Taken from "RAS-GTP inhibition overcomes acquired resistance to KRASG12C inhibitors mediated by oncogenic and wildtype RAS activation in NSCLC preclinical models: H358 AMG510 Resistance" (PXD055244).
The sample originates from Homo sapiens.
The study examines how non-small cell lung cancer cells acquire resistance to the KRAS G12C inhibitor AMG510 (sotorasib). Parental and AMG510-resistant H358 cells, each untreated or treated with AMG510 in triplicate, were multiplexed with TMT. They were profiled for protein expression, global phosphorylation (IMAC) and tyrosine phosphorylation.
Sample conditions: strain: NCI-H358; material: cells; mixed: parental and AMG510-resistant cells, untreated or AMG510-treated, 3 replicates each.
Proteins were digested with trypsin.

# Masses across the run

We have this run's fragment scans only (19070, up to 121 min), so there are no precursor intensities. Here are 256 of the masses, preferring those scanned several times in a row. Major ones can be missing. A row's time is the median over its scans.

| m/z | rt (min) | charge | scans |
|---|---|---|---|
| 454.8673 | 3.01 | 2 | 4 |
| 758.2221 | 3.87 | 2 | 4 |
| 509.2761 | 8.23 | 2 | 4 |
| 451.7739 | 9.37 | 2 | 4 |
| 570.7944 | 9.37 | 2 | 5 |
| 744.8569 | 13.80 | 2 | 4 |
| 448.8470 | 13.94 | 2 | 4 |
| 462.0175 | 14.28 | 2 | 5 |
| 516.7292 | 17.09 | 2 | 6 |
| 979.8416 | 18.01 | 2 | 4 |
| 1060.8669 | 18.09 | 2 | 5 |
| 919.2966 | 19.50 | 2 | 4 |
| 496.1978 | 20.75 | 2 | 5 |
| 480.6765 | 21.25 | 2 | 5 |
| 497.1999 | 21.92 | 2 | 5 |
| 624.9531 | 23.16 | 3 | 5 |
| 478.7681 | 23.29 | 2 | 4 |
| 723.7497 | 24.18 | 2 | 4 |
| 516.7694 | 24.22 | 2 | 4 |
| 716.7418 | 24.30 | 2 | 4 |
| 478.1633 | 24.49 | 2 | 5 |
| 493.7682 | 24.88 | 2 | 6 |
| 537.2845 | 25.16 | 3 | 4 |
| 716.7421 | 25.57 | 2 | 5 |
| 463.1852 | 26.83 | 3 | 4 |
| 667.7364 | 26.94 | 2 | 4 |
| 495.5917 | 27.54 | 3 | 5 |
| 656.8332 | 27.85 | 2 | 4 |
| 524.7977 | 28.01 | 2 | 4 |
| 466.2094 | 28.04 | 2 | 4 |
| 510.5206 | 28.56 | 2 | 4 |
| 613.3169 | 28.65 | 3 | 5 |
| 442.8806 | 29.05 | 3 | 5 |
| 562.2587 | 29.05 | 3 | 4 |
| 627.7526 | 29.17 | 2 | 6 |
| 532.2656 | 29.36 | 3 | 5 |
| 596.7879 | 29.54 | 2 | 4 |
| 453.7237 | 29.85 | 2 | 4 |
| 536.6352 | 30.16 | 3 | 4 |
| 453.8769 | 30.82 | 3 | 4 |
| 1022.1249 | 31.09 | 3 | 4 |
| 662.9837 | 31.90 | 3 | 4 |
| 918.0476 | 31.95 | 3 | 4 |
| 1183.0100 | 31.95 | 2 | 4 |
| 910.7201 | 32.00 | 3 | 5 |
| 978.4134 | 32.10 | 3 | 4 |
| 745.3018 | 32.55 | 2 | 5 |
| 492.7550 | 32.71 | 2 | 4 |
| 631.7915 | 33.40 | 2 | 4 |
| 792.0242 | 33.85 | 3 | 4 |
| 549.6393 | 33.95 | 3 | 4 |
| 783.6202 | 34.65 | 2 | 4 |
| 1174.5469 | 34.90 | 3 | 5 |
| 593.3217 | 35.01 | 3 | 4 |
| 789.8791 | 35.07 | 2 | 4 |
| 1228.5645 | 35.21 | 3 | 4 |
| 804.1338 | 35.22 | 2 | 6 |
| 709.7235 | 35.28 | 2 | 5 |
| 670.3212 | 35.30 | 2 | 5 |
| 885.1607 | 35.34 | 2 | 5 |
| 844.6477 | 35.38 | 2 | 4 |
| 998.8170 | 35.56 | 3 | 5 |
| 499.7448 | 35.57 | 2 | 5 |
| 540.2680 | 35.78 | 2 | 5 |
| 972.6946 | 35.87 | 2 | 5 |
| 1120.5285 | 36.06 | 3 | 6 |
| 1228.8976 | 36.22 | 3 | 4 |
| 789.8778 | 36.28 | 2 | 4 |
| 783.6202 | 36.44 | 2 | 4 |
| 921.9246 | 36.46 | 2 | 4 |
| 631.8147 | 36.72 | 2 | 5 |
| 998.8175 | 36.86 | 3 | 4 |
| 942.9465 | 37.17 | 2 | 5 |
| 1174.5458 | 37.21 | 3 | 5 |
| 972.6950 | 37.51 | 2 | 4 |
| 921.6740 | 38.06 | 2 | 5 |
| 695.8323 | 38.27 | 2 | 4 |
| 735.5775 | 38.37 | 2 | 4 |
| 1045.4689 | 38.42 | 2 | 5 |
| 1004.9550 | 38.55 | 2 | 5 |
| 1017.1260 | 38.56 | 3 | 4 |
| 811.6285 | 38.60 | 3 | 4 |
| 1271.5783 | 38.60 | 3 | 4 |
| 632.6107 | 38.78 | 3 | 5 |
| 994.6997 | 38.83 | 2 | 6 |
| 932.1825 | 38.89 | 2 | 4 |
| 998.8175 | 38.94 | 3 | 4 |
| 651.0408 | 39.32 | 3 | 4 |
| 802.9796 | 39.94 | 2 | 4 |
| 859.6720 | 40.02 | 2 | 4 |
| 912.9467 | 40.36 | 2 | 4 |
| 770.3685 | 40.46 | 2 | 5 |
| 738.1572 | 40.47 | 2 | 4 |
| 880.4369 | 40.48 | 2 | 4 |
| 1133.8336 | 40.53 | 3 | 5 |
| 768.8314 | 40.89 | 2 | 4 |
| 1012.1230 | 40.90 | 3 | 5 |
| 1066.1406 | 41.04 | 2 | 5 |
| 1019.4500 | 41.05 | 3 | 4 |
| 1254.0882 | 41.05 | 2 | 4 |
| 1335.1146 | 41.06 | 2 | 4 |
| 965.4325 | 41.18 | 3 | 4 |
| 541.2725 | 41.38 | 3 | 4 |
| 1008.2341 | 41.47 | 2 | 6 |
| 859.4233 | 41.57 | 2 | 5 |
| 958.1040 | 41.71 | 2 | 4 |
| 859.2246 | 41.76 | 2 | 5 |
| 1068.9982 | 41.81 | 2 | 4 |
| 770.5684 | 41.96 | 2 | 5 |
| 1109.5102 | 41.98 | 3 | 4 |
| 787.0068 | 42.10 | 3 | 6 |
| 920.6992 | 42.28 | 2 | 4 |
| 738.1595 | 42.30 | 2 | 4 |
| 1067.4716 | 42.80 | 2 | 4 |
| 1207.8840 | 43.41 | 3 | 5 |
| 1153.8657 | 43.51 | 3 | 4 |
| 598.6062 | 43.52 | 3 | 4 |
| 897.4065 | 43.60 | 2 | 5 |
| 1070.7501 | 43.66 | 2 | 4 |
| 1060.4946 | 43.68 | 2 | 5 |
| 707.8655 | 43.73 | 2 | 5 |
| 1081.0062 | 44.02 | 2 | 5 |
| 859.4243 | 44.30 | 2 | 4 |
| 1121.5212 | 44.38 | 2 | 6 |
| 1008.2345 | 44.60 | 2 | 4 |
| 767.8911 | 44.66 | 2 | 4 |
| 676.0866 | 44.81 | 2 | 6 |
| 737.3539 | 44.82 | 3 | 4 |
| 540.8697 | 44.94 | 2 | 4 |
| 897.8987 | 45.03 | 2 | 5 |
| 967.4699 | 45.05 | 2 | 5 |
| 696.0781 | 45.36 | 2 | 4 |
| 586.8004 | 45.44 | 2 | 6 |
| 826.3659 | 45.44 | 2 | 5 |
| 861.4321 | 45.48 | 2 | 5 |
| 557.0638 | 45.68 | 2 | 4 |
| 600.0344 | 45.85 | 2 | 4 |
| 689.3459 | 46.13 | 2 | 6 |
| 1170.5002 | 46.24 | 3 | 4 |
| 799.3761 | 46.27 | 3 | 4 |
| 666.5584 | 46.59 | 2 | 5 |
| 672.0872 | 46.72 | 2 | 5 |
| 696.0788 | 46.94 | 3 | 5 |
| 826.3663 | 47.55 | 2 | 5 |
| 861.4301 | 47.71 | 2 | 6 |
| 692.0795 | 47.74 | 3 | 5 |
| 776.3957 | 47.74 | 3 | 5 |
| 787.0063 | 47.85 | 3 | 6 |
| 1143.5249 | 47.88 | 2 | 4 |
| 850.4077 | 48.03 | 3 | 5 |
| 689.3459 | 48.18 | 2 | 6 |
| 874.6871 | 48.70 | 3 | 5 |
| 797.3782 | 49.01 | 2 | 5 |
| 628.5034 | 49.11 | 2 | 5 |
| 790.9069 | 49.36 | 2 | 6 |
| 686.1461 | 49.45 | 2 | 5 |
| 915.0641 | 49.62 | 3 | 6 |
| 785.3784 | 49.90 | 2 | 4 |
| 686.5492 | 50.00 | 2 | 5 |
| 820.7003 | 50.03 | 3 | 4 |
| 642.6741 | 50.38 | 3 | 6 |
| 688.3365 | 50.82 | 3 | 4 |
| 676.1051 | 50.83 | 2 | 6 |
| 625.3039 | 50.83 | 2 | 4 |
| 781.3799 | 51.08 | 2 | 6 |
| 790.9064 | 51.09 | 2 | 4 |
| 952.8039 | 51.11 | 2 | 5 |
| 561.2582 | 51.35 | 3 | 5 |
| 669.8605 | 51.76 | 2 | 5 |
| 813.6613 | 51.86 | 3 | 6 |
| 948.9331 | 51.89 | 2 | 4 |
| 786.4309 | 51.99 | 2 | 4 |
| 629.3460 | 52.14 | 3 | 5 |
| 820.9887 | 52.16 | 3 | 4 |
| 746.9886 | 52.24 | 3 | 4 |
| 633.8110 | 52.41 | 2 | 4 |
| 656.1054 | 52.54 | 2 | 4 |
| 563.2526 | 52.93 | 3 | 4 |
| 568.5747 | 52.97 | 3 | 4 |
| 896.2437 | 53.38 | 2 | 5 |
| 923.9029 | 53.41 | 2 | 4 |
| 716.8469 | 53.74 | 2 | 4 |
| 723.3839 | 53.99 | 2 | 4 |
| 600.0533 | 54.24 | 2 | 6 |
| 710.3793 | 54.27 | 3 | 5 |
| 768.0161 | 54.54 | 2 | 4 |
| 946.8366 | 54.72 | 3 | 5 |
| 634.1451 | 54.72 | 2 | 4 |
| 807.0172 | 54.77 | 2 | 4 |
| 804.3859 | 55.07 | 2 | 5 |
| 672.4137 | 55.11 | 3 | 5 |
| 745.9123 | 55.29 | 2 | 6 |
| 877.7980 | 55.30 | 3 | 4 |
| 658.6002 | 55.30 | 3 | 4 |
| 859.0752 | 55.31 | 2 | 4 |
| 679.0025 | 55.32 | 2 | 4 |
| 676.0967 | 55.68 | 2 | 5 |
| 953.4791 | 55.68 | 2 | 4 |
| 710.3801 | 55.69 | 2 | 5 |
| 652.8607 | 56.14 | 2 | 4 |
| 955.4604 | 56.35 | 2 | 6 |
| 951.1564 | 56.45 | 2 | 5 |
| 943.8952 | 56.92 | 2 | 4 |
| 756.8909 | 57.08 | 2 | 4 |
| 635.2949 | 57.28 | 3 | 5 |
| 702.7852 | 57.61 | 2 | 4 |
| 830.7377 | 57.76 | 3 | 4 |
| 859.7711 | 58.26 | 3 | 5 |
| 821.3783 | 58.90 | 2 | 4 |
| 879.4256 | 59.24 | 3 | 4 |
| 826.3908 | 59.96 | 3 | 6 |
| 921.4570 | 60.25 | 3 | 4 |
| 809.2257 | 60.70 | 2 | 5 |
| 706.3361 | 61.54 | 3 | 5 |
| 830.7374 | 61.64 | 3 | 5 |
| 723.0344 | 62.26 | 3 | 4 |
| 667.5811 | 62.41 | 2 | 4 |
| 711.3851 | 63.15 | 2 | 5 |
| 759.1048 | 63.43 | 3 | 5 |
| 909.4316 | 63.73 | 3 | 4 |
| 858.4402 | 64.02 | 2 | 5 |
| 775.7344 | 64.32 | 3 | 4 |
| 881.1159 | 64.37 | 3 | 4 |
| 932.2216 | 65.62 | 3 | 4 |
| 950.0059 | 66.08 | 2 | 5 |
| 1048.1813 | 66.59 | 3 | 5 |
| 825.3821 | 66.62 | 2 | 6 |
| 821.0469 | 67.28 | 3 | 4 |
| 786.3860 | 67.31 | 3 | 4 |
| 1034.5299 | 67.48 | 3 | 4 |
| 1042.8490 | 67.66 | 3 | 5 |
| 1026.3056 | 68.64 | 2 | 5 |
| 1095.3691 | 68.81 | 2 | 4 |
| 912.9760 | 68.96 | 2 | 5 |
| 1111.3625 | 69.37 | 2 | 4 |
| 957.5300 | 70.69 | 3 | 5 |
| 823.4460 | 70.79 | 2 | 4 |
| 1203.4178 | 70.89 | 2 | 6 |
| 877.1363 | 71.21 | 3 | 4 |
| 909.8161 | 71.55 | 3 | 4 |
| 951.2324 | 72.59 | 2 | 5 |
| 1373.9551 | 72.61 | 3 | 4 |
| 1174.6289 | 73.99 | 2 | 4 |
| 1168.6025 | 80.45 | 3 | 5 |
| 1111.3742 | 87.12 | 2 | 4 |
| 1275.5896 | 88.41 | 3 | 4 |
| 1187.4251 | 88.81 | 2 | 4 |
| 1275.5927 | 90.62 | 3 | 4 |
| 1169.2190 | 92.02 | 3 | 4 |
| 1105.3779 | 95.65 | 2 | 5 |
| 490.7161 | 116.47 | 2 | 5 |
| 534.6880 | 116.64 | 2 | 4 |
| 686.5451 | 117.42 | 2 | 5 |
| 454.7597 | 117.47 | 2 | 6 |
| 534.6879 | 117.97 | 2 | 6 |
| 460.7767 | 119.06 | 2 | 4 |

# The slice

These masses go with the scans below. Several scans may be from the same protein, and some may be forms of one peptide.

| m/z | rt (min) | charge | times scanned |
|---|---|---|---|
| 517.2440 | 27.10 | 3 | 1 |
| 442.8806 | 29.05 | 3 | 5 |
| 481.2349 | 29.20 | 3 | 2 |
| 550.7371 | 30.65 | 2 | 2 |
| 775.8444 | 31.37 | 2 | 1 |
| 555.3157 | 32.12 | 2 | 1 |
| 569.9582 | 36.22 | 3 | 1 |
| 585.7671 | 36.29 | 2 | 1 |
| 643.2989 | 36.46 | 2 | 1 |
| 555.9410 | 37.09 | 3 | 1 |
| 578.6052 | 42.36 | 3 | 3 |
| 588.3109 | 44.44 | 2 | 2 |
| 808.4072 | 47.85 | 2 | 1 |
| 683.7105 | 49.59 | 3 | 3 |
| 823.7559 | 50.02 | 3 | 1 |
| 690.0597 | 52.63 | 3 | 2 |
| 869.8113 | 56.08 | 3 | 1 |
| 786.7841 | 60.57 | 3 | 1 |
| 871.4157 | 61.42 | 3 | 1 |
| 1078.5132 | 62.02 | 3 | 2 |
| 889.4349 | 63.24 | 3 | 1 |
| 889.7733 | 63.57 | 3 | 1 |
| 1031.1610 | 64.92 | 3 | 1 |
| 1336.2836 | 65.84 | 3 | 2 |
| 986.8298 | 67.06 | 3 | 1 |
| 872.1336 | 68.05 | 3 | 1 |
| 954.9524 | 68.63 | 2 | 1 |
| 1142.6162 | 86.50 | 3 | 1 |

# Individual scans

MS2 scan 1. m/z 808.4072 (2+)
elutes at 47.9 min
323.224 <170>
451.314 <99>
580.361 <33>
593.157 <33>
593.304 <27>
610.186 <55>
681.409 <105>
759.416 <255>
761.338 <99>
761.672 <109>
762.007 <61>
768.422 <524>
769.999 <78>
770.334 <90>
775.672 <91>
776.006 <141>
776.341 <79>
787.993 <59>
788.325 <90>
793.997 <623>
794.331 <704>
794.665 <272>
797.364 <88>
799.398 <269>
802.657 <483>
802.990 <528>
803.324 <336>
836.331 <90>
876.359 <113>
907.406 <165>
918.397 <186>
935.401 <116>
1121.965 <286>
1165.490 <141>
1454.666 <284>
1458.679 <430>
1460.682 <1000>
Explained peaks:
m/z 799.398: precursor-H2O^2+
m/z 759.416: precursor-H3PO4^2+
m/z 907.406: a4
m/z 1165.490: b6
m/z 935.401: b4
m/z 681.409: y3
m/z 836.331: b3
m/z 580.361: y2
m/z 593.304: b2
Proposed sequence: [TMTpro]-C[Carbamidomethyl]QY[Phospho]VTEK[TMTpro], good, 90%

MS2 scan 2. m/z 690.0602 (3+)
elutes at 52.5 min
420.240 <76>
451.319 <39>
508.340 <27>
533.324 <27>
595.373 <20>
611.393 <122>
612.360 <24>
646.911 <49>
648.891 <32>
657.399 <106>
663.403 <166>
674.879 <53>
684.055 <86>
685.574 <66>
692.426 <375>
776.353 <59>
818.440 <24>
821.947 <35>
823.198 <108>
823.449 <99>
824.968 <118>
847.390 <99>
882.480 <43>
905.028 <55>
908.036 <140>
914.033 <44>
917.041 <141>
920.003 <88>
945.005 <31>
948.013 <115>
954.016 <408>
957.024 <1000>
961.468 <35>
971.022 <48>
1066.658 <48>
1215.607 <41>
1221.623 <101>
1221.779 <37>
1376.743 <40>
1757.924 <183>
Explained peaks:
m/z 692.426: y4
m/z 611.393: y6^2+
m/z 824.968: y9^2+
m/z 657.399: precursor-H3PO4^3+
m/z 847.390: b4
m/z 684.055: precursor-H2O^3+
m/z 420.240: b1
m/z 776.353: b3
m/z 646.911: y7^2+
m/z 1376.743: b6
m/z 451.319: y1
m/z 1221.779: y6
m/z 508.340: y2
m/z 533.324: b2
m/z 595.373: y3
Proposed sequence: [TMTpro]-DLY[Phospho]APK[TMTpro]PSGK[TMTpro], firm, 99%

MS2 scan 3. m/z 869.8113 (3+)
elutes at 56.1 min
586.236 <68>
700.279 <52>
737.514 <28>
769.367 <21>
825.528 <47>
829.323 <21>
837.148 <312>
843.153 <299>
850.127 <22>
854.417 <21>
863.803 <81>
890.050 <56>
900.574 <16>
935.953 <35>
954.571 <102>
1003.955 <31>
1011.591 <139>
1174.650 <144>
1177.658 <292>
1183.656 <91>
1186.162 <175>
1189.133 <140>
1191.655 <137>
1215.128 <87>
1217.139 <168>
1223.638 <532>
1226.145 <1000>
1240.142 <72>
Explained peaks:
m/z 837.148: precursor-H3PO4^3+
m/z 1011.591: b9^2+
m/z 954.571: b8^2+
m/z 863.803: precursor-H2O^3+
m/z 586.236: y4
m/z 890.050: b7^2+
m/z 700.279: y5
m/z 825.528: b6^2+
m/z 935.953: y12^2+
m/z 737.514: b1
m/z 829.323: y6
m/z 854.417: y11^2+
m/z 769.367: y9^2+
m/z 900.574: b2
Proposed sequence: [TMTpro]-K[TMTpro]YGLFK[TMTpro]EENPY[Phospho]AR, firm, 99%

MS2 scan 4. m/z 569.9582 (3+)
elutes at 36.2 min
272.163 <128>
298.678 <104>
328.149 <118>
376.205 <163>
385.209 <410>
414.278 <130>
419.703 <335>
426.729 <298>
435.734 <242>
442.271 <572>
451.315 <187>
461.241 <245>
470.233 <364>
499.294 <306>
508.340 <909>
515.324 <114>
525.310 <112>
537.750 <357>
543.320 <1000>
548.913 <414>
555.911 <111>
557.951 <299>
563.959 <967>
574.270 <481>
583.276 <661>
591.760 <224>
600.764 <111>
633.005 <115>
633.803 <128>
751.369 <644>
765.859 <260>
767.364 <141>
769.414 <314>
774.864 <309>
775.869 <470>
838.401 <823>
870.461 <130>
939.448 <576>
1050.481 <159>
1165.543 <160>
Explained peaks:
m/z 543.320: b2
m/z 563.959: precursor-H2O^3+
m/z 508.340: y2
m/z 838.401: y4
m/z 583.276: y7^2+
m/z 751.369: y3
m/z 939.448: y5
m/z 442.271: b1
m/z 574.270: y7-H2O^2+
m/z 385.209: b4^2+
m/z 470.233: y5^2+
m/z 419.703: y4^2+
m/z 769.414: b4
m/z 426.729: b5-H2O^2+
m/z 435.734: b5^2+
m/z 591.760: b7-H2O^2+
m/z 451.315: y1
m/z 376.205: b4-H2O^2+
m/z 1165.543: y7
m/z 1050.481: y6-H2O
m/z 414.278: a1
m/z 870.461: b5
m/z 272.163: b2^2+
m/z 633.803: y8^2+
m/z 328.149: internal TPE
m/z 515.324: a2
m/z 525.310: b2-H2O
m/z 600.764: b7^2+
Proposed sequence: [TMTpro]-HTPETSY[Phospho]GK[TMTpro], firm, 99%

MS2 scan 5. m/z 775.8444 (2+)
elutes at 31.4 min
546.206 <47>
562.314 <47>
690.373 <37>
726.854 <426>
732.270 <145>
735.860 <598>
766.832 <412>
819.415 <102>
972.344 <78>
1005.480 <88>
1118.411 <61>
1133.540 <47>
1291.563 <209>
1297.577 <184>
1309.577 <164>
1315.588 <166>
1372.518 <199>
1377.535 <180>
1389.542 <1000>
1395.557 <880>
Explained peaks:
m/z 726.854: precursor-H3PO4^2+
m/z 766.832: precursor-H2O^2+
m/z 732.270: y5
m/z 819.415: b4
m/z 1005.480: b6
m/z 972.344: y7-NH3
m/z 1118.411: y8
m/z 562.314: b2
m/z 546.206: y3
m/z 1133.540: b7
m/z 690.373: b3
Proposed sequence: [TMTpro]-QEQEGEQY[Phospho]R, firm, 99%

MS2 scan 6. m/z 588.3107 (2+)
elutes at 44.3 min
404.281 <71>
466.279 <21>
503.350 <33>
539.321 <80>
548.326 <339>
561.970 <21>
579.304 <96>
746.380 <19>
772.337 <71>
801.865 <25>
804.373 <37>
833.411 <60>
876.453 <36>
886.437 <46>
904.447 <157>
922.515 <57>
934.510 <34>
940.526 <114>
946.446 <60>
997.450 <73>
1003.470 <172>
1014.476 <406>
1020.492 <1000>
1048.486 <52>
Explained peaks:
m/z 904.447: b5
m/z 579.304: precursor-H2O^2+
m/z 539.321: precursor-H3PO4^2+
m/z 404.281: b1
m/z 772.337: y6
m/z 833.411: b4
m/z 886.437: b5-H2O
m/z 876.453: a5
m/z 503.350: b2
m/z 746.380: b3
Proposed sequence: [TMTpro]-VVY[Phospho]SAPR, firm, 99%

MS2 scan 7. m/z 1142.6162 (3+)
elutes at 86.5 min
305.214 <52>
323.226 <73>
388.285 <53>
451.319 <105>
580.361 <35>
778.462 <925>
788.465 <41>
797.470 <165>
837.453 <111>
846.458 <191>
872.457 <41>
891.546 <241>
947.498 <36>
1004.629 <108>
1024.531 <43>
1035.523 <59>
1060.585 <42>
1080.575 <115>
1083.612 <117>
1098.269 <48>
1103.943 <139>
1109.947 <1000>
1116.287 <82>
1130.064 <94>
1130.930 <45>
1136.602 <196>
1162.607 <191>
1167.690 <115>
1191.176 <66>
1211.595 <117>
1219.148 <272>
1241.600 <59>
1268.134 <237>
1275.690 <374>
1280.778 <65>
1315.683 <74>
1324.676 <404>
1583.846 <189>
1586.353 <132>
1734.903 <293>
Explained peaks:
m/z 1109.947: precursor-H3PO4^3+
m/z 778.462: y4
m/z 1324.676: b16^2+
m/z 1275.690: b16-H3PO4^2+
m/z 1734.903: y11
m/z 1219.148: b15-H3PO4^2+
m/z 891.546: y5
m/z 1268.134: b15^2+
m/z 1136.602: precursor-H2O^3+
m/z 1162.607: b14-H3PO4^2+
m/z 846.458: b9^2+
m/z 797.470: b9-H3PO4^2+
m/z 1211.595: b14^2+
m/z 1167.690: y7
m/z 837.453: b9-H2O^2+
m/z 1004.629: y6
m/z 451.319: y1
m/z 1130.064: b13^2+
m/z 1315.683: b16-H2O^2+
m/z 1191.176: y14^2+
m/z 1280.778: y8
m/z 1241.600: b8-H2O
m/z 305.214: tag ion
m/z 1024.531: b12-H3PO4^2+
m/z 1060.585: b7-H3PO4
m/z 947.498: b6-H3PO4
m/z 580.361: y2
Proposed sequence: [TMTpro]-S[Phospho]LTETELTK[TMTpro]PNY[Phospho]LYLLPTEK[TMTpro], tentative, 55%; or [TMTpro]-SLT[Phospho]ETELTK[TMTpro]PNY[Phospho]LYLLPTEK[TMTpro], speculative, 20%; or [TMTpro]-SLTET[Phospho]ELTK[TMTpro]PNY[Phospho]LYLLPTEK[TMTpro], speculative, 15%

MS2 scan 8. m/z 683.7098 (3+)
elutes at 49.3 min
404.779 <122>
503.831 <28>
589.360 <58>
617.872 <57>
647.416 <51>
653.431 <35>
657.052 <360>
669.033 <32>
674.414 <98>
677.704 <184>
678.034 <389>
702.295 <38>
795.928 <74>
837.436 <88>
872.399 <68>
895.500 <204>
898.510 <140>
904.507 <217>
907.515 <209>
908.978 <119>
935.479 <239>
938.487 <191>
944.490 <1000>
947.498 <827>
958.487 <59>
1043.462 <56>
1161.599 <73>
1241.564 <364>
Explained peaks:
m/z 678.034: precursor-NH3^3+
m/z 1241.564: y11
m/z 677.704: precursor-H2O^3+
m/z 404.779: b2^2+
m/z 674.414: b8^2+
m/z 837.436: y12^2+
m/z 795.928: b9^2+
m/z 872.399: y7
m/z 589.360: b6^2+
m/z 617.872: b7^2+
m/z 1043.462: y9
m/z 702.295: y5
m/z 503.831: b4^2+
Proposed sequence: [TMTpro]-AK[TMTpro]PTGNGIY[Phospho]INGR, firm, 99%

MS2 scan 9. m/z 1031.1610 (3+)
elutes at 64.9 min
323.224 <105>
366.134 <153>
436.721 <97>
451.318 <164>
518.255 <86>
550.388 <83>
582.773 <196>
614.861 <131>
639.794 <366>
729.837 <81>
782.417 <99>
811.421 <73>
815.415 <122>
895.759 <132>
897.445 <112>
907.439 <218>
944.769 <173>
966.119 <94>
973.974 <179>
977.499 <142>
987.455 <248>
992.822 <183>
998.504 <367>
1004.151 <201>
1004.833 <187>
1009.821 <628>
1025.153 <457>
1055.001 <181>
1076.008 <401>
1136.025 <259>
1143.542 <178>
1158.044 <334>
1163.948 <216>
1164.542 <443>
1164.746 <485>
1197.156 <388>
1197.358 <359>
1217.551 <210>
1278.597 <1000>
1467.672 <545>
Explained peaks:
m/z 1278.597: b8
m/z 1009.821: precursor-CH4SO^3+
m/z 1025.153: precursor-H2O^3+
m/z 1164.542: b7
m/z 998.504: precursor-H3PO4^3+
m/z 639.794: b8^2+
m/z 1158.044: b13^2+
m/z 907.439: y11^2+
m/z 582.773: b7^2+
m/z 815.415: b4
m/z 436.721: b5^2+
m/z 518.255: b6^2+
m/z 729.837: b10-H2O^2+
Proposed sequence: [TMTpro]-MQNHGYENPTY[Phospho]K[TMTpro]YLEQM[Oxidation]QI, tentative, 40%; or [TMTpro]-MQNHGYENPTYK[TMTpro]Y[Phospho]LEQM[Oxidation]QI, tentative, 40%; or [TMTpro]-MQNHGYENPT[Phospho]YK[TMTpro]YLEQM[Oxidation]QI, speculative, 10%

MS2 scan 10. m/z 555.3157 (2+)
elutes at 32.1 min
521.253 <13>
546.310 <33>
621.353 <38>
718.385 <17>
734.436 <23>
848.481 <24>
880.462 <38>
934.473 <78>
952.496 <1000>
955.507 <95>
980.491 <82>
Explained peaks:
m/z 621.353: b4
m/z 546.310: precursor-H2O^2+
m/z 848.481: b6
m/z 734.436: b5
m/z 718.385: y7
Proposed sequence: [TMTpro]-SAASLNSR, good, 90%

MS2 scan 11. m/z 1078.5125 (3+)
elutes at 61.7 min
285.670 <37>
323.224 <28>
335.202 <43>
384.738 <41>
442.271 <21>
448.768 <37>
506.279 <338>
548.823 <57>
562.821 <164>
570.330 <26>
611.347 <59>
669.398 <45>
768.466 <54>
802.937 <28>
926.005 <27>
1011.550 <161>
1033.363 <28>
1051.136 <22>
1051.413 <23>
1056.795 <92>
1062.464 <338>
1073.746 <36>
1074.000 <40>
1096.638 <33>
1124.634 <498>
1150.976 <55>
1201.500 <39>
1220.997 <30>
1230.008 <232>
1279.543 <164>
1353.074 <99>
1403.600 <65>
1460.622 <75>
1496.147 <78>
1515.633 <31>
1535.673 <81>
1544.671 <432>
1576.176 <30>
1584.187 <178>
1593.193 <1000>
Explained peaks:
m/z 1124.634: b7
m/z 506.279: b6^2+
m/z 562.821: b7^2+
m/z 1011.550: b6
m/z 611.347: b8^2+
m/z 768.466: b4
m/z 669.398: b3
m/z 335.202: b3^2+
m/z 384.738: b4^2+
m/z 285.670: b2^2+
m/z 448.768: b5^2+
m/z 1096.638: a7
m/z 802.937: b12^2+
m/z 926.005: b14^2+
m/z 570.330: b2
m/z 442.271: b1
Proposed sequence: [TMTpro]-HQVVQDLPPANTFVGTGDTTSTGSEQY[Phospho], fair, 75%

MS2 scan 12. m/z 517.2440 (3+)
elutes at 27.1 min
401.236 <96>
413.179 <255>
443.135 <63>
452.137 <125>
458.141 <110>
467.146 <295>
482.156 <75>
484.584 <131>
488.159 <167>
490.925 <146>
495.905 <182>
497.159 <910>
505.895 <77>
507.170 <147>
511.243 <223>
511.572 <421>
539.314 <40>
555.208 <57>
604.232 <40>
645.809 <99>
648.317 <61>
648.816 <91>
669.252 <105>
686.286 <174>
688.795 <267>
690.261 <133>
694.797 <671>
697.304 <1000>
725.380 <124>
Explained peaks:
m/z 511.572: precursor-NH3^3+
m/z 413.179: y5^2+
m/z 511.243: precursor-H2O^3+
m/z 484.584: precursor-H3PO4^3+
m/z 725.380: b4
m/z 669.252: y4
m/z 555.208: y3
m/z 539.314: b2
Proposed sequence: [TMTpro]-YAADRNHY[Phospho]R, good, 95%

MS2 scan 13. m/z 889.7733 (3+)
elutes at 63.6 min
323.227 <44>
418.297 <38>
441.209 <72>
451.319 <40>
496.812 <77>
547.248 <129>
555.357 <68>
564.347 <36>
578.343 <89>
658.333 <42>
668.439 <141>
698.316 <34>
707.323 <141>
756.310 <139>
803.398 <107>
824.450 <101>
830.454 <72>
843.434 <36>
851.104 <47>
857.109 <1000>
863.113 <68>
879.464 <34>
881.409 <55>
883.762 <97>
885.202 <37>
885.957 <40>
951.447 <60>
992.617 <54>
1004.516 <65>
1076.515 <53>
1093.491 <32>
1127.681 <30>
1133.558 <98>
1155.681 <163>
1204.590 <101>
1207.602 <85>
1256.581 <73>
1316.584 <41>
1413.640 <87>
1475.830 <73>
Explained peaks:
m/z 1155.681: b7
m/z 668.439: b3
m/z 707.323: y12-H3PO4^2+
m/z 756.310: y12^2+
m/z 547.248: y8^2+
m/z 883.762: precursor-NH3^3+
m/z 578.343: b7^2+
m/z 1413.640: y12-H3PO4
m/z 496.812: b6^2+
m/z 1475.830: b11-H3PO4
m/z 441.209: y6^2+
m/z 555.357: b2
m/z 881.409: y6
m/z 992.617: b6
m/z 1316.584: y11-H3PO4
m/z 418.297: b1
m/z 1093.491: y8
m/z 1127.681: a7
Proposed sequence: [TMTpro]-IHLPLNYPPGS[Phospho]PDLGRHY[Phospho]R as its M+1 isotope, good, 90%

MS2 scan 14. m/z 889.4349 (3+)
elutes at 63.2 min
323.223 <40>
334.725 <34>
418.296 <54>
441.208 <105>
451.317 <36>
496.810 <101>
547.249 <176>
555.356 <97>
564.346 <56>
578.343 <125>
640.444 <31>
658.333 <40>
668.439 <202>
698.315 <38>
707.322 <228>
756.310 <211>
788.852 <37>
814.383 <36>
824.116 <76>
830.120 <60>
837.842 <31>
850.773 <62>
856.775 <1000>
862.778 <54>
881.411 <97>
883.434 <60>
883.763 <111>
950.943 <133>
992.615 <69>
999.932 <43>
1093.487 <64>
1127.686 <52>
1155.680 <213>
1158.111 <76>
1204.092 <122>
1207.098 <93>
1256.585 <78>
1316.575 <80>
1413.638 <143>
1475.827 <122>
Explained peaks:
m/z 856.775: precursor-H3PO4^3+
m/z 707.322: y12-H3PO4^2+
m/z 1155.680: b7
m/z 756.310: y12^2+
m/z 668.439: b3
m/z 547.249: y8^2+
m/z 1413.638: y12-H3PO4
m/z 950.943: y16-H3PO4^2+
m/z 578.343: b7^2+
m/z 1475.827: b11-H3PO4
m/z 883.763: precursor-NH3^3+
m/z 441.208: y6^2+
m/z 496.810: b6^2+
m/z 881.411: y6
m/z 555.356: b2
m/z 1316.575: y11-H3PO4
m/z 992.615: b6
m/z 1093.487: y8
m/z 883.434: precursor-H2O^3+
m/z 418.296: b1
m/z 1127.686: a7
m/z 999.932: y16^2+
m/z 788.852: y13-H3PO4^2+
m/z 334.725: b3^2+
m/z 837.842: y13^2+
m/z 640.444: a3
Proposed sequence: [TMTpro]-IHLPLNYPPGS[Phospho]PDLGRHY[Phospho]R, good, 90%

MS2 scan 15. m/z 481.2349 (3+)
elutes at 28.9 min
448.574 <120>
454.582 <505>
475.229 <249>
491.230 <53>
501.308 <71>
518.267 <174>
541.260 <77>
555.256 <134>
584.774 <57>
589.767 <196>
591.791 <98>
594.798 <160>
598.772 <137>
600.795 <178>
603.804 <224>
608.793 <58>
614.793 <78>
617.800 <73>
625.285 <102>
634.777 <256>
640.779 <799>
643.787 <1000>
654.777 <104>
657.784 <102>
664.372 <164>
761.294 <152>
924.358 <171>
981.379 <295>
Explained peaks:
m/z 981.379: y8
m/z 475.229: precursor-H2O^3+
m/z 589.767: b7-H2O^2+
m/z 518.267: y5
m/z 924.358: y7
m/z 664.372: b3-NH3
m/z 761.294: y6
m/z 598.772: b7^2+
m/z 555.256: b6^2+
m/z 448.574: precursor-H3PO4^3+
m/z 625.285: b8-H2O^2+
m/z 501.308: b2-NH3
m/z 491.230: b5^2+
Proposed sequence: [TMTpro]-RGYY[Phospho]GQSAR, good, 95%

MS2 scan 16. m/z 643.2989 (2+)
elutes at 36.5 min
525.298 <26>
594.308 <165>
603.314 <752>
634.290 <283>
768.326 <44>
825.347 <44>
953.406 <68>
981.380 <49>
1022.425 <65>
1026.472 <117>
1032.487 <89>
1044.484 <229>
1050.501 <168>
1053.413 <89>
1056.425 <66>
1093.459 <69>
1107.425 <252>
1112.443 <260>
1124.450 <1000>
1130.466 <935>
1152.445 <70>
Explained peaks:
m/z 634.290: precursor-H2O^2+
m/z 594.308: precursor-H3PO4^2+
m/z 1093.459: b7-H2O
m/z 953.406: b5
m/z 1022.425: b6-H2O
m/z 768.326: b3
m/z 825.347: b4
m/z 525.298: b2
Proposed sequence: [TMTpro]-GYY[Phospho]GQSAR, good, 85%; or [TMTpro]-GY[Phospho]YGQSAR, speculative, 10%

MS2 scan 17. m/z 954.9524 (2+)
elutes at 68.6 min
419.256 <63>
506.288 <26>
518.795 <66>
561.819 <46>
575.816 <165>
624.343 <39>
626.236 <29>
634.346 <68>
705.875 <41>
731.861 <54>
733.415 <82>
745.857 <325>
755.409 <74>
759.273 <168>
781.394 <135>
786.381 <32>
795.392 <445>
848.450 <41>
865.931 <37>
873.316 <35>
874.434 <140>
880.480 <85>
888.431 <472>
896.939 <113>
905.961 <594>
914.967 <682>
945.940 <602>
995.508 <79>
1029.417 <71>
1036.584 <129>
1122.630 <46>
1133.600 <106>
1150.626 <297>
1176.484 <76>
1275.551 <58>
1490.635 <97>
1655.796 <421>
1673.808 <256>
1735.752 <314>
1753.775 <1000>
Explained peaks:
m/z 945.940: precursor-H2O^2+
m/z 905.961: precursor-H3PO4^2+
m/z 888.431: b11^2+
m/z 795.392: b10^2+
m/z 745.857: b9^2+
m/z 1150.626: b7
m/z 759.273: y5
m/z 575.816: b7^2+
m/z 1036.584: b6
m/z 1133.600: b7-NH3
m/z 1490.635: y11
m/z 880.480: b5
m/z 733.415: b4
m/z 1176.484: y8
m/z 1029.417: y7
m/z 634.346: b3
m/z 518.795: b6^2+
m/z 419.256: b1
m/z 1275.551: y9
m/z 1122.630: a7
m/z 624.343: b8^2+
m/z 873.316: y6
m/z 786.381: b10-H2O^2+
m/z 626.236: internal PY[Phospho]VW
m/z 506.288: b2
Proposed sequence: [TMTpro]-NSQVFRNPY[Phospho]VWD, firm, 99%

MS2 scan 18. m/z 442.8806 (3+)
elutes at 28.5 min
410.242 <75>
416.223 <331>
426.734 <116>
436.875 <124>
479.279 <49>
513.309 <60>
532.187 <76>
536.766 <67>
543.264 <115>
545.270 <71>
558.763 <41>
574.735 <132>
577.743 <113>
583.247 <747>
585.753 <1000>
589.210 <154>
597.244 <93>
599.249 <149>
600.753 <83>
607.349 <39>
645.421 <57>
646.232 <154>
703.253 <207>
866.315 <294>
Explained peaks:
m/z 866.315: y8
m/z 703.253: y7
m/z 646.232: y6
m/z 589.210: y5
m/z 436.875: precursor-H2O^3+
m/z 426.734: b6^2+
m/z 532.187: y4
m/z 607.349: b2-NH3
Proposed sequence: [TMTpro]-RYGGGGY[Phospho]GR, firm, 99%

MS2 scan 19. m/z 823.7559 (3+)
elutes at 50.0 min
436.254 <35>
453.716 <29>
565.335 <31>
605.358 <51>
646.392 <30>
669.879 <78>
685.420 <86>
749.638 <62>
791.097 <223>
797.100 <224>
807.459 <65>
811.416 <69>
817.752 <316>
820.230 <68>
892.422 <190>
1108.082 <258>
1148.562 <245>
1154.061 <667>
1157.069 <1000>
Explained peaks:
m/z 817.752: precursor-NH3^3+
m/z 892.422: b9^2+
m/z 685.420: y3
m/z 669.879: b6^2+
m/z 605.358: b5^2+
Proposed sequence: [TMTpro]-TQNK[TMTpro]EESY[Phospho]DFSK[TMTpro] as its M+1 isotope, tentative, 55%

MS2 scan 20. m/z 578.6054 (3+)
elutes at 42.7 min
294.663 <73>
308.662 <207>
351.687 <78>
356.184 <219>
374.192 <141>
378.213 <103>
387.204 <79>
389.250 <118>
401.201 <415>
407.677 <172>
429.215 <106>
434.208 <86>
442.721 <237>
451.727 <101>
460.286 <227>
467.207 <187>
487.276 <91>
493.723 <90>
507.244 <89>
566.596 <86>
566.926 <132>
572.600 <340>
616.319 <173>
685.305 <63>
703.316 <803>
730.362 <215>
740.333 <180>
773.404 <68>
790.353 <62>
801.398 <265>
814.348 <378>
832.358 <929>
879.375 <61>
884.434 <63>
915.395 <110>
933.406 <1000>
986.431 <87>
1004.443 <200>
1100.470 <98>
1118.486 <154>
Explained peaks: -
Proposed sequence: unknown

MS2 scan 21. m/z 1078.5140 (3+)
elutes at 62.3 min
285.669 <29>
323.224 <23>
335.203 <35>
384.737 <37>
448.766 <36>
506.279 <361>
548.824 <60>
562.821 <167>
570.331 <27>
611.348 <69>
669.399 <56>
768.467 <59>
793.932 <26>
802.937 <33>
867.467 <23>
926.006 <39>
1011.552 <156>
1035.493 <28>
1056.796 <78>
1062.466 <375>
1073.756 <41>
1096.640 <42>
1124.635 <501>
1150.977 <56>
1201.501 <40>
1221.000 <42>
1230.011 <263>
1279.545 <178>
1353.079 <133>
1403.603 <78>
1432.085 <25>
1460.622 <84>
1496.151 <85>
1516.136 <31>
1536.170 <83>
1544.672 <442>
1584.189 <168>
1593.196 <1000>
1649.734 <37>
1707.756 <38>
Explained peaks:
m/z 1124.635: b7
m/z 506.279: b6^2+
m/z 562.821: b7^2+
m/z 1011.552: b6
m/z 611.348: b8^2+
m/z 768.467: b4
m/z 669.399: b3
m/z 1096.640: a7
m/z 926.006: b14^2+
m/z 384.737: b4^2+
m/z 448.766: b5^2+
m/z 335.203: b3^2+
m/z 802.937: b12^2+
m/z 285.669: b2^2+
m/z 570.331: b2
m/z 793.932: b12-H2O^2+
m/z 867.467: b13-H2O^2+
Proposed sequence: [TMTpro]-HQVVQDLPPANTFVGTGDTTSTGSEQY[Phospho], fair, 65%

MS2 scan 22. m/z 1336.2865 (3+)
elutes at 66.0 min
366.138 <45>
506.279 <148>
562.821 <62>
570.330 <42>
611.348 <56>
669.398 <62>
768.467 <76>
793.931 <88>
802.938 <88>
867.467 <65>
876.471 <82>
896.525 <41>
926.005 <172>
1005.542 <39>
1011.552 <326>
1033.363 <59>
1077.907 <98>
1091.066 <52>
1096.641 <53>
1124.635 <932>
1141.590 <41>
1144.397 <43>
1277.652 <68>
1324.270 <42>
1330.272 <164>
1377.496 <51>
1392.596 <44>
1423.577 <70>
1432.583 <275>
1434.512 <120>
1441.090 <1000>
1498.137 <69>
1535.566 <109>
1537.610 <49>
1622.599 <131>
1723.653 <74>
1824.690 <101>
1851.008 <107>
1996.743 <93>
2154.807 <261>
Explained peaks:
m/z 1441.090: y26^2+
m/z 1124.635: b7
m/z 1011.552: b6
m/z 1432.583: y26-NH3^2+
m/z 2154.807: y19
m/z 926.005: b14^2+
m/z 506.279: b6^2+
m/z 1622.599: y13
m/z 1434.512: y11
m/z 1535.566: y12
m/z 1851.008: b14
m/z 1824.690: y15
m/z 1077.907: y19^2+
m/z 1996.743: y17
m/z 802.938: b12^2+
m/z 793.931: b12-H2O^2+
m/z 876.471: b13^2+
m/z 768.467: b4
m/z 1723.653: y14
m/z 867.467: b13-H2O^2+
m/z 669.398: b3
m/z 562.821: b7^2+
m/z 1033.363: y7
m/z 611.348: b8^2+
m/z 1096.641: a7
m/z 1091.066: b18^2+
m/z 1377.496: y10
m/z 1144.397: y8-NH3
m/z 570.330: b2
m/z 1141.590: b19^2+
m/z 896.525: b5
Proposed sequence: [TMTpro]-HQVVQDLPPANTFVGTGDTTSTGSEQYSDY[Phospho]SYR as its M+2 isotope, tentative, 45%; or [TMTpro]-HQVVQDLPPANTFVGTGDTTSTGSEQYSDYSY[Phospho]R as its M+2 isotope, speculative, 35%; or [TMTpro]-HQVVQDLPPANTFVGTGDTTSTGSEQY[Phospho]SDYSYR as its M+2 isotope, speculative, 20%

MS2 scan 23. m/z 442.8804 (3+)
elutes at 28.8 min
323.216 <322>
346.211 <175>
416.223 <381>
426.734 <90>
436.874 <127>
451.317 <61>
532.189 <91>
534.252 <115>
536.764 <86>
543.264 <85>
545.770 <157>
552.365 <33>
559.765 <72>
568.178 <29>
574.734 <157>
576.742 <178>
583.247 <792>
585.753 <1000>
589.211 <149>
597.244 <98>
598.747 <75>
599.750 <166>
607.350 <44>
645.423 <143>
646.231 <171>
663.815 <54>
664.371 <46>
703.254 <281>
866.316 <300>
The same precursor as scan 18 and at about the same time. The peaks in common include that scan's b6^2+, y4, y5, y6, y7 and y8.
Explained peaks:
m/z 866.316: y8
m/z 703.254: y7
m/z 646.231: y6
m/z 589.211: y5
m/z 436.874: precursor-H2O^3+
m/z 532.189: y4
m/z 426.734: b6^2+
m/z 663.815: precursor^2+
m/z 664.371: b3-NH3
m/z 607.350: b2-NH3
Proposed sequence: [TMTpro]-RYGGGGY[Phospho]GR, firm, 99%

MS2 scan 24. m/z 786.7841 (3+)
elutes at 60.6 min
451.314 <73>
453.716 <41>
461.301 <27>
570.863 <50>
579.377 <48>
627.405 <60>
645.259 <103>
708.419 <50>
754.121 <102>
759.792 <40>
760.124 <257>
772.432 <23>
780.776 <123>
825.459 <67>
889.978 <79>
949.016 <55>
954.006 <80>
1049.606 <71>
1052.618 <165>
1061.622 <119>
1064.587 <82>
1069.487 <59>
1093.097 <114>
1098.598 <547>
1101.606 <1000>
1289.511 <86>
Explained peaks:
m/z 780.776: precursor-NH3^3+
m/z 954.006: b11^2+
m/z 889.978: b10^2+
m/z 451.314: y1
m/z 825.459: b9^2+
m/z 627.405: y5^2+
m/z 949.016: y10^2+
m/z 708.419: y3
m/z 570.863: y4^2+
m/z 579.377: y2
m/z 461.301: b2
Proposed sequence: [TMTpro]-GVGY[Phospho]ETILK[TMTpro]EQK[TMTpro] as its M+1 isotope, good, 85%

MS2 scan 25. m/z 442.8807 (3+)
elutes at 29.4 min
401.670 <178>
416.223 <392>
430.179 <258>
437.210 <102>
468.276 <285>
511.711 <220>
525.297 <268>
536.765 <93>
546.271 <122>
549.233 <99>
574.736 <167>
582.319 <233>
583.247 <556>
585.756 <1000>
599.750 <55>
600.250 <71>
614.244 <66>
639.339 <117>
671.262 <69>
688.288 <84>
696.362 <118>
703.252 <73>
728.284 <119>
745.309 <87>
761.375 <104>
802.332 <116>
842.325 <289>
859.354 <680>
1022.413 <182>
Explained peaks:
m/z 859.354: y8
m/z 842.325: y8-NH3
m/z 468.276: b1
m/z 525.297: b2
m/z 430.179: y8^2+
m/z 582.319: b3
m/z 401.670: y7^2+
m/z 728.284: y6-NH3
m/z 696.362: b5
m/z 639.339: b4
m/z 802.332: y7
m/z 745.309: y6
m/z 688.288: y5
m/z 671.262: y5-NH3
m/z 614.244: y4-NH3
Proposed sequence: [TMTpro]-YGGGGY[Phospho]GRR, firm, 99%

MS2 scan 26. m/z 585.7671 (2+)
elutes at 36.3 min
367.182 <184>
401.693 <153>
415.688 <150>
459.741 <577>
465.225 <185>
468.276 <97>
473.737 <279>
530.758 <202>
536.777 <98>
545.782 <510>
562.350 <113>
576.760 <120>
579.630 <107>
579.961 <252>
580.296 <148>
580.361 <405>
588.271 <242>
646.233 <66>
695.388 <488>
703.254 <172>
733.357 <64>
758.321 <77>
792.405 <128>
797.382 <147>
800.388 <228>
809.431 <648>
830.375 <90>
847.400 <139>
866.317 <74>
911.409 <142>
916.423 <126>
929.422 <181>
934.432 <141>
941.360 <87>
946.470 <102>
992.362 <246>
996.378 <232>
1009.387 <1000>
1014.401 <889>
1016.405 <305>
Compared with scan 25, this peptide measures about 156.10 Da lighter. The peaks in common include that scan's b1. Moved by the same mass: scan 25's y7 to 646.233 (y6 here), y8 to 703.254 (y7 here).
Explained peaks:
m/z 703.254: y7
m/z 576.760: precursor-H2O^2+
m/z 536.777: precursor-H3PO4^2+
m/z 468.276: b1
m/z 646.233: y6
Proposed sequence: [TMTpro]-YGGGGY[Phospho]GR, good, 90%

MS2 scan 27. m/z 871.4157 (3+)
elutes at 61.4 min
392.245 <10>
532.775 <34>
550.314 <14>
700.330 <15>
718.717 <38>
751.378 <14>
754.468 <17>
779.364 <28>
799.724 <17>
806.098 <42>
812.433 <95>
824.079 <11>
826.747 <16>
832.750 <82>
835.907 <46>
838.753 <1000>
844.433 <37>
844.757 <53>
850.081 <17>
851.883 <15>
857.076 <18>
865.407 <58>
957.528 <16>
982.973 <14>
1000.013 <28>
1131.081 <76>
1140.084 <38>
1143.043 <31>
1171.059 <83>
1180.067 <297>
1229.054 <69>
Explained peaks:
m/z 838.753: precursor-H3PO4^3+
m/z 865.407: precursor-H2O^3+
m/z 835.907: y11^2+
m/z 532.775: y5^2+
m/z 779.364: y10^2+
m/z 957.528: b8-H3PO4
m/z 700.330: y8^2+
m/z 982.973: y15-H3PO4^2+
m/z 550.314: b3
m/z 392.245: b1
Proposed sequence: [TMTpro]-STGPGAS[Phospho]LGTGYDRK[TMTpro]DY[Phospho]V, fair, 75%; or [TMTpro]-STGPGAS[Phospho]LGTGY[Phospho]DRK[TMTpro]DYV, speculative, 15%

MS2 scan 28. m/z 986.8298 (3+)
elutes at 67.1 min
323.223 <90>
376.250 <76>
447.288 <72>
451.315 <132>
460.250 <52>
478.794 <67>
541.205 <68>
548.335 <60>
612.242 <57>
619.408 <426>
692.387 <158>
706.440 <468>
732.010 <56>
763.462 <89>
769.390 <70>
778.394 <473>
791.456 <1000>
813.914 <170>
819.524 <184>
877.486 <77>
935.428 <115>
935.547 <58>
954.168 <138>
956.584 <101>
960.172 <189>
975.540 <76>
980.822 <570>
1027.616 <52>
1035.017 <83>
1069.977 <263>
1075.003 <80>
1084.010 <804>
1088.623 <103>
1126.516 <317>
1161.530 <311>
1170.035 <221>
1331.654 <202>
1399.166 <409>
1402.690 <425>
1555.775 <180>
Explained peaks:
m/z 791.456: b6
m/z 1084.010: y16^2+
m/z 980.822: precursor-NH3^3+
m/z 778.394: y11^2+
m/z 706.440: y4
m/z 619.408: y3
m/z 1402.690: b11
m/z 1126.516: b18^2+
m/z 1069.977: b17^2+
m/z 1170.035: b19^2+
m/z 1331.654: b10
m/z 819.524: y5
m/z 1555.775: y11
m/z 813.914: y12^2+
m/z 692.387: b5
m/z 451.315: y1
m/z 935.428: y13^2+
m/z 1088.623: b9
m/z 956.584: y6
m/z 763.462: a6
m/z 1075.003: y16-H2O^2+
m/z 975.540: b8
m/z 376.250: b1
m/z 447.288: b2
m/z 769.390: y11-H2O^2+
m/z 541.205: internal PSIY[Phospho]
m/z 478.794: y6^2+
m/z 548.335: b3
m/z 612.242: internal PSIY[Phospho]A
m/z 1027.616: y7
Proposed sequence: [TMTpro]-AATSGVPSIY[Phospho]APSTY[Phospho]AHLSPAK[TMTpro] as its M+1 isotope, firm, 99%

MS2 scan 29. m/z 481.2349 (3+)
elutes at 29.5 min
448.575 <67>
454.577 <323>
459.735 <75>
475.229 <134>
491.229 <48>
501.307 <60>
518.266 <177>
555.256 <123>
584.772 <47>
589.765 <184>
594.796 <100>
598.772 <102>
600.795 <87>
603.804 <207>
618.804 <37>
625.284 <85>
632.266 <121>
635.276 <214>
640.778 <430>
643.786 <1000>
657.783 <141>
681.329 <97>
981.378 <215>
The same precursor as scan 15. A modification may sit on another residue here, which would move the fragments between the two sites. The peaks in common include that scan's b5^2+, b6^2+, b7^2+, y5 and y8.
Explained peaks:
m/z 981.378: y8
m/z 589.765: b7-H2O^2+
m/z 518.266: y5
m/z 475.229: precursor-H2O^3+
m/z 555.256: b6^2+
m/z 598.772: b7^2+
m/z 681.329: y6
m/z 625.284: b8-H2O^2+
m/z 448.575: precursor-H3PO4^3+
m/z 501.307: b2-NH3
m/z 491.229: b5^2+
Proposed sequence: [TMTpro]-RGY[Phospho]YGQSAR, good, 90%; or [TMTpro]-RGYY[Phospho]GQSAR, speculative, 5%

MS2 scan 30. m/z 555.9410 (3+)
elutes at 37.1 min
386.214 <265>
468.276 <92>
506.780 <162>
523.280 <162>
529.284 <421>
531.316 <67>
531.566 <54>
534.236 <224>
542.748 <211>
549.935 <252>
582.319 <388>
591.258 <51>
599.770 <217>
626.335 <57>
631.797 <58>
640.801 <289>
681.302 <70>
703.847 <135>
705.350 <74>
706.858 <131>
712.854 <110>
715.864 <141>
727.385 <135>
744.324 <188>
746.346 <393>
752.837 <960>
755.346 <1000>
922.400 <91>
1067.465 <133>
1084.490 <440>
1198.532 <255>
Explained peaks:
m/z 1084.490: y8
m/z 746.346: b9^2+
m/z 582.319: b2
m/z 640.801: b7^2+
m/z 386.214: y3
m/z 1198.532: y9
m/z 549.935: precursor-H2O^3+
m/z 534.236: y8-NH3^2+
m/z 599.770: y9^2+
m/z 542.748: y8^2+
m/z 523.280: precursor-H3PO4^3+
m/z 727.385: y6-NH3
m/z 1067.465: y8-NH3
m/z 468.276: b1
m/z 922.400: b4
m/z 631.797: b7-H2O^2+
m/z 626.335: y5-NH3
m/z 591.258: y9-NH3^2+
Proposed sequence: [TMTpro]-YNPY[Phospho]TTRPNR, firm, 99%

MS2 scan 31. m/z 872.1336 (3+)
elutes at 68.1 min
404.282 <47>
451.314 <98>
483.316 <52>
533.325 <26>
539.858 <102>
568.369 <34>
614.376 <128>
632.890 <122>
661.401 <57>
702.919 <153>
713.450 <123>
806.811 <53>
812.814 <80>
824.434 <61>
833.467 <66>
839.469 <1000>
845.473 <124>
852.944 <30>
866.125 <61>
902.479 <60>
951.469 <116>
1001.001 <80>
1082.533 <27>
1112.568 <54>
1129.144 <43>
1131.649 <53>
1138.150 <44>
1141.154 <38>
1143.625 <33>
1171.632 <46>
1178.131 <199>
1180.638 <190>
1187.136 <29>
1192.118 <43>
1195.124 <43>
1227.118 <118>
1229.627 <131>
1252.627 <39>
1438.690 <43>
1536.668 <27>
Explained peaks:
m/z 839.469: precursor-H3PO4^3+
m/z 702.919: b8-H3PO4^2+
m/z 614.376: y2
m/z 713.450: y3
m/z 632.890: b6^2+
m/z 951.469: b11^2+
m/z 539.858: b4^2+
m/z 451.314: y1
m/z 1001.001: b12^2+
m/z 866.125: precursor-H2O^3+
m/z 824.434: b9-H3PO4^2+
m/z 902.479: b11-H3PO4^2+
m/z 661.401: b7^2+
m/z 1112.568: y6
m/z 483.316: b3^2+
m/z 404.282: b1
m/z 1438.690: y10-H3PO4
m/z 1252.627: y8-H3PO4
m/z 568.369: b5^2+
m/z 852.944: b10-H3PO4^2+
m/z 1536.668: y10
m/z 1082.533: b13^2+
m/z 533.325: b2
Proposed sequence: [TMTpro]-VEK[TMTpro]IGEGT[Phospho]Y[Phospho]GVVYK[TMTpro], firm, 99%

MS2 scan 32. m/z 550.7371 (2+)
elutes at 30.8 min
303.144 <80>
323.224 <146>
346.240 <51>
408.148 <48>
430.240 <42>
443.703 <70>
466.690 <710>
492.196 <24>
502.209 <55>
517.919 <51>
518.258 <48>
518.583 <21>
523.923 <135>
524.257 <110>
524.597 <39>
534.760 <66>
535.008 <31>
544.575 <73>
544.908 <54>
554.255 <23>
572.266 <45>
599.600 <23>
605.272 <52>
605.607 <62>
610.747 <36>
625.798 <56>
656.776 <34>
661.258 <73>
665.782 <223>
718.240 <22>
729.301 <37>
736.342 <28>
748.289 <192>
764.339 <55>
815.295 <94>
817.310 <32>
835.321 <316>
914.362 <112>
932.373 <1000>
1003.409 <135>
Explained peaks:
m/z 502.209: b4
Proposed sequence: [Acetyl]-MGRDT[Phospho]RSR, speculative, 25%; or [Acetyl]-MGRDTRS[Phospho]R, speculative, 20%

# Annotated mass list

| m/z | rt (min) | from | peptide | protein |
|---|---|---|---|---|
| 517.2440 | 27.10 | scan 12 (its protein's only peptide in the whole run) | [TMTpro]-YAADRNHY[Phospho]R | YBX1 (rests on one peptide) |
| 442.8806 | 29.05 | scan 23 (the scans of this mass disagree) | [TMTpro]-RYGGGGY[Phospho]GR | SRSF2 |
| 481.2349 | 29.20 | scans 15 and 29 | [TMTpro]-RGYY[Phospho]GQSAR | TJP2 |
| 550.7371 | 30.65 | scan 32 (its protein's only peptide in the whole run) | [Acetyl]-MGRDT[Phospho]RSR (only a guess) | CACTIN, if the peptide is right (rests on one peptide) |
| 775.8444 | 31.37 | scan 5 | [TMTpro]-QEQEGEQY[Phospho]R | PLEKHA7 |
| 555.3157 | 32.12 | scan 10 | [TMTpro]-SAASLNSR | PRSS1 of Bos taurus, a contaminant |
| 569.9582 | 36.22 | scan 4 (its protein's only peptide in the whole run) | [TMTpro]-HTPETSY[Phospho]GK[TMTpro] | FCHSD2 (rests on one peptide) |
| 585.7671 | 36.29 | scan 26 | [TMTpro]-YGGGGY[Phospho]GR | SRSF2 |
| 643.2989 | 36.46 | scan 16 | [TMTpro]-GYY[Phospho]GQSAR (site uncertain) | TJP2 |
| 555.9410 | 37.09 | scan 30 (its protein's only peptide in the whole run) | [TMTpro]-YNPY[Phospho]TTRPNR | NXF1 (rests on one peptide) |
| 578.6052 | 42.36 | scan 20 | unknown | - |
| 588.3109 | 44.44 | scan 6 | [TMTpro]-VVY[Phospho]SAPR | CLDN3 |
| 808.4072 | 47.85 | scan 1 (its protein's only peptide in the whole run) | [TMTpro]-C[Carbamidomethyl]QY[Phospho]VTEK[TMTpro] | ALDOC (or a close relative) (rests on one peptide) |
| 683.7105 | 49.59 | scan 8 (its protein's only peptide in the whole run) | [TMTpro]-AK[TMTpro]PTGNGIY[Phospho]INGR | NECTIN4 (rests on one peptide) |
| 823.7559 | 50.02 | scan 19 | [TMTpro]-TQNK[TMTpro]EESY[Phospho]DFSK[TMTpro] as its M+1 isotope (uncertain) | TJP2, if the peptide is right |
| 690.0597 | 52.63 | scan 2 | [TMTpro]-DLY[Phospho]APK[TMTpro]PSGK[TMTpro] | PCDH1 |
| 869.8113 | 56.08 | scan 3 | [TMTpro]-K[TMTpro]YGLFK[TMTpro]EENPY[Phospho]AR | PTTG1IP |
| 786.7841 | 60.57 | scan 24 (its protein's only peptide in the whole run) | [TMTpro]-GVGY[Phospho]ETILK[TMTpro]EQK[TMTpro] as its M+1 isotope | GPRC5C (rests on one peptide) |
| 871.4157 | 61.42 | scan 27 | [TMTpro]-STGPGAS[Phospho]LGTGYDRK[TMTpro]DY[Phospho]V (site uncertain) | CLDN3 |
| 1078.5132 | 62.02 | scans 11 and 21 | [TMTpro]-HQVVQDLPPANTFVGTGDTTSTGSEQY[Phospho] (uncertain) | PCDH1, if the peptide is right |
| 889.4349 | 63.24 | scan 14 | [TMTpro]-IHLPLNYPPGS[Phospho]PDLGRHY[Phospho]R | PCDH1 |
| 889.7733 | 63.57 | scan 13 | [TMTpro]-IHLPLNYPPGS[Phospho]PDLGRHY[Phospho]R as its M+1 isotope | PCDH1 |
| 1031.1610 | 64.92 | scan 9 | [TMTpro]-MQNHGYENPTY[Phospho]K[TMTpro]YLEQM[Oxidation]QI (site uncertain) | APLP2 |
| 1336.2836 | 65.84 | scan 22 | [TMTpro]-HQVVQDLPPANTFVGTGDTTSTGSEQYSDY[Phospho]SYR as its M+2 isotope (site uncertain) | PCDH1 |
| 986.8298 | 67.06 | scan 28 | [TMTpro]-AATSGVPSIY[Phospho]APSTY[Phospho]AHLSPAK[TMTpro] as its M+1 isotope | LSR |
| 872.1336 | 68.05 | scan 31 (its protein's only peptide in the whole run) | [TMTpro]-VEK[TMTpro]IGEGT[Phospho]Y[Phospho]GVVYK[TMTpro] | CDK2 (or a close relative) (rests on one peptide) |
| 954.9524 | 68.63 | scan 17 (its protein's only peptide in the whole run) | [TMTpro]-NSQVFRNPY[Phospho]VWD | GPRC5C (rests on one peptide) |
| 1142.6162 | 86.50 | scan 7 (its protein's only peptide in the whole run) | [TMTpro]-S[Phospho]LTETELTK[TMTpro]PNY[Phospho]LYLLPTEK[TMTpro] (site uncertain) | OSMR (rests on one peptide) |

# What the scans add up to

- Scans 2, 13, 14 and 22: 3 peptides of Protocadherin-1 (PCDH1, Q08174). These scans cover residues 895-904, 952-970 and 991-1023 of its 1060 residues. Scans 11 and 21 may belong here too.
- Scans 6 and 27: 2 peptides of Claudin-3 (CLDN3, O15551). These scans cover residues 196-220 of its 220 residues.
- Scans 15, 16 and 29: 2 peptides of Tight junction protein 2 (TJP2, Q9UDY2). These scans cover residues 1176-1184 of its 1190 residues. Scan 19 may belong here too.
- Scans 17 and 24: 2 peptides of G-protein coupled receptor family C group 5 member C (GPRC5C, Q9NQ84). These scans cover residues 321-332 and 430-441 of its 441 residues.
- Scans 18, 23, 25 and 26: 3 peptides of Serine/arginine-rich splicing factor 2 (SRSF2, Q01130). These scans cover residues 109-118 of its 221 residues.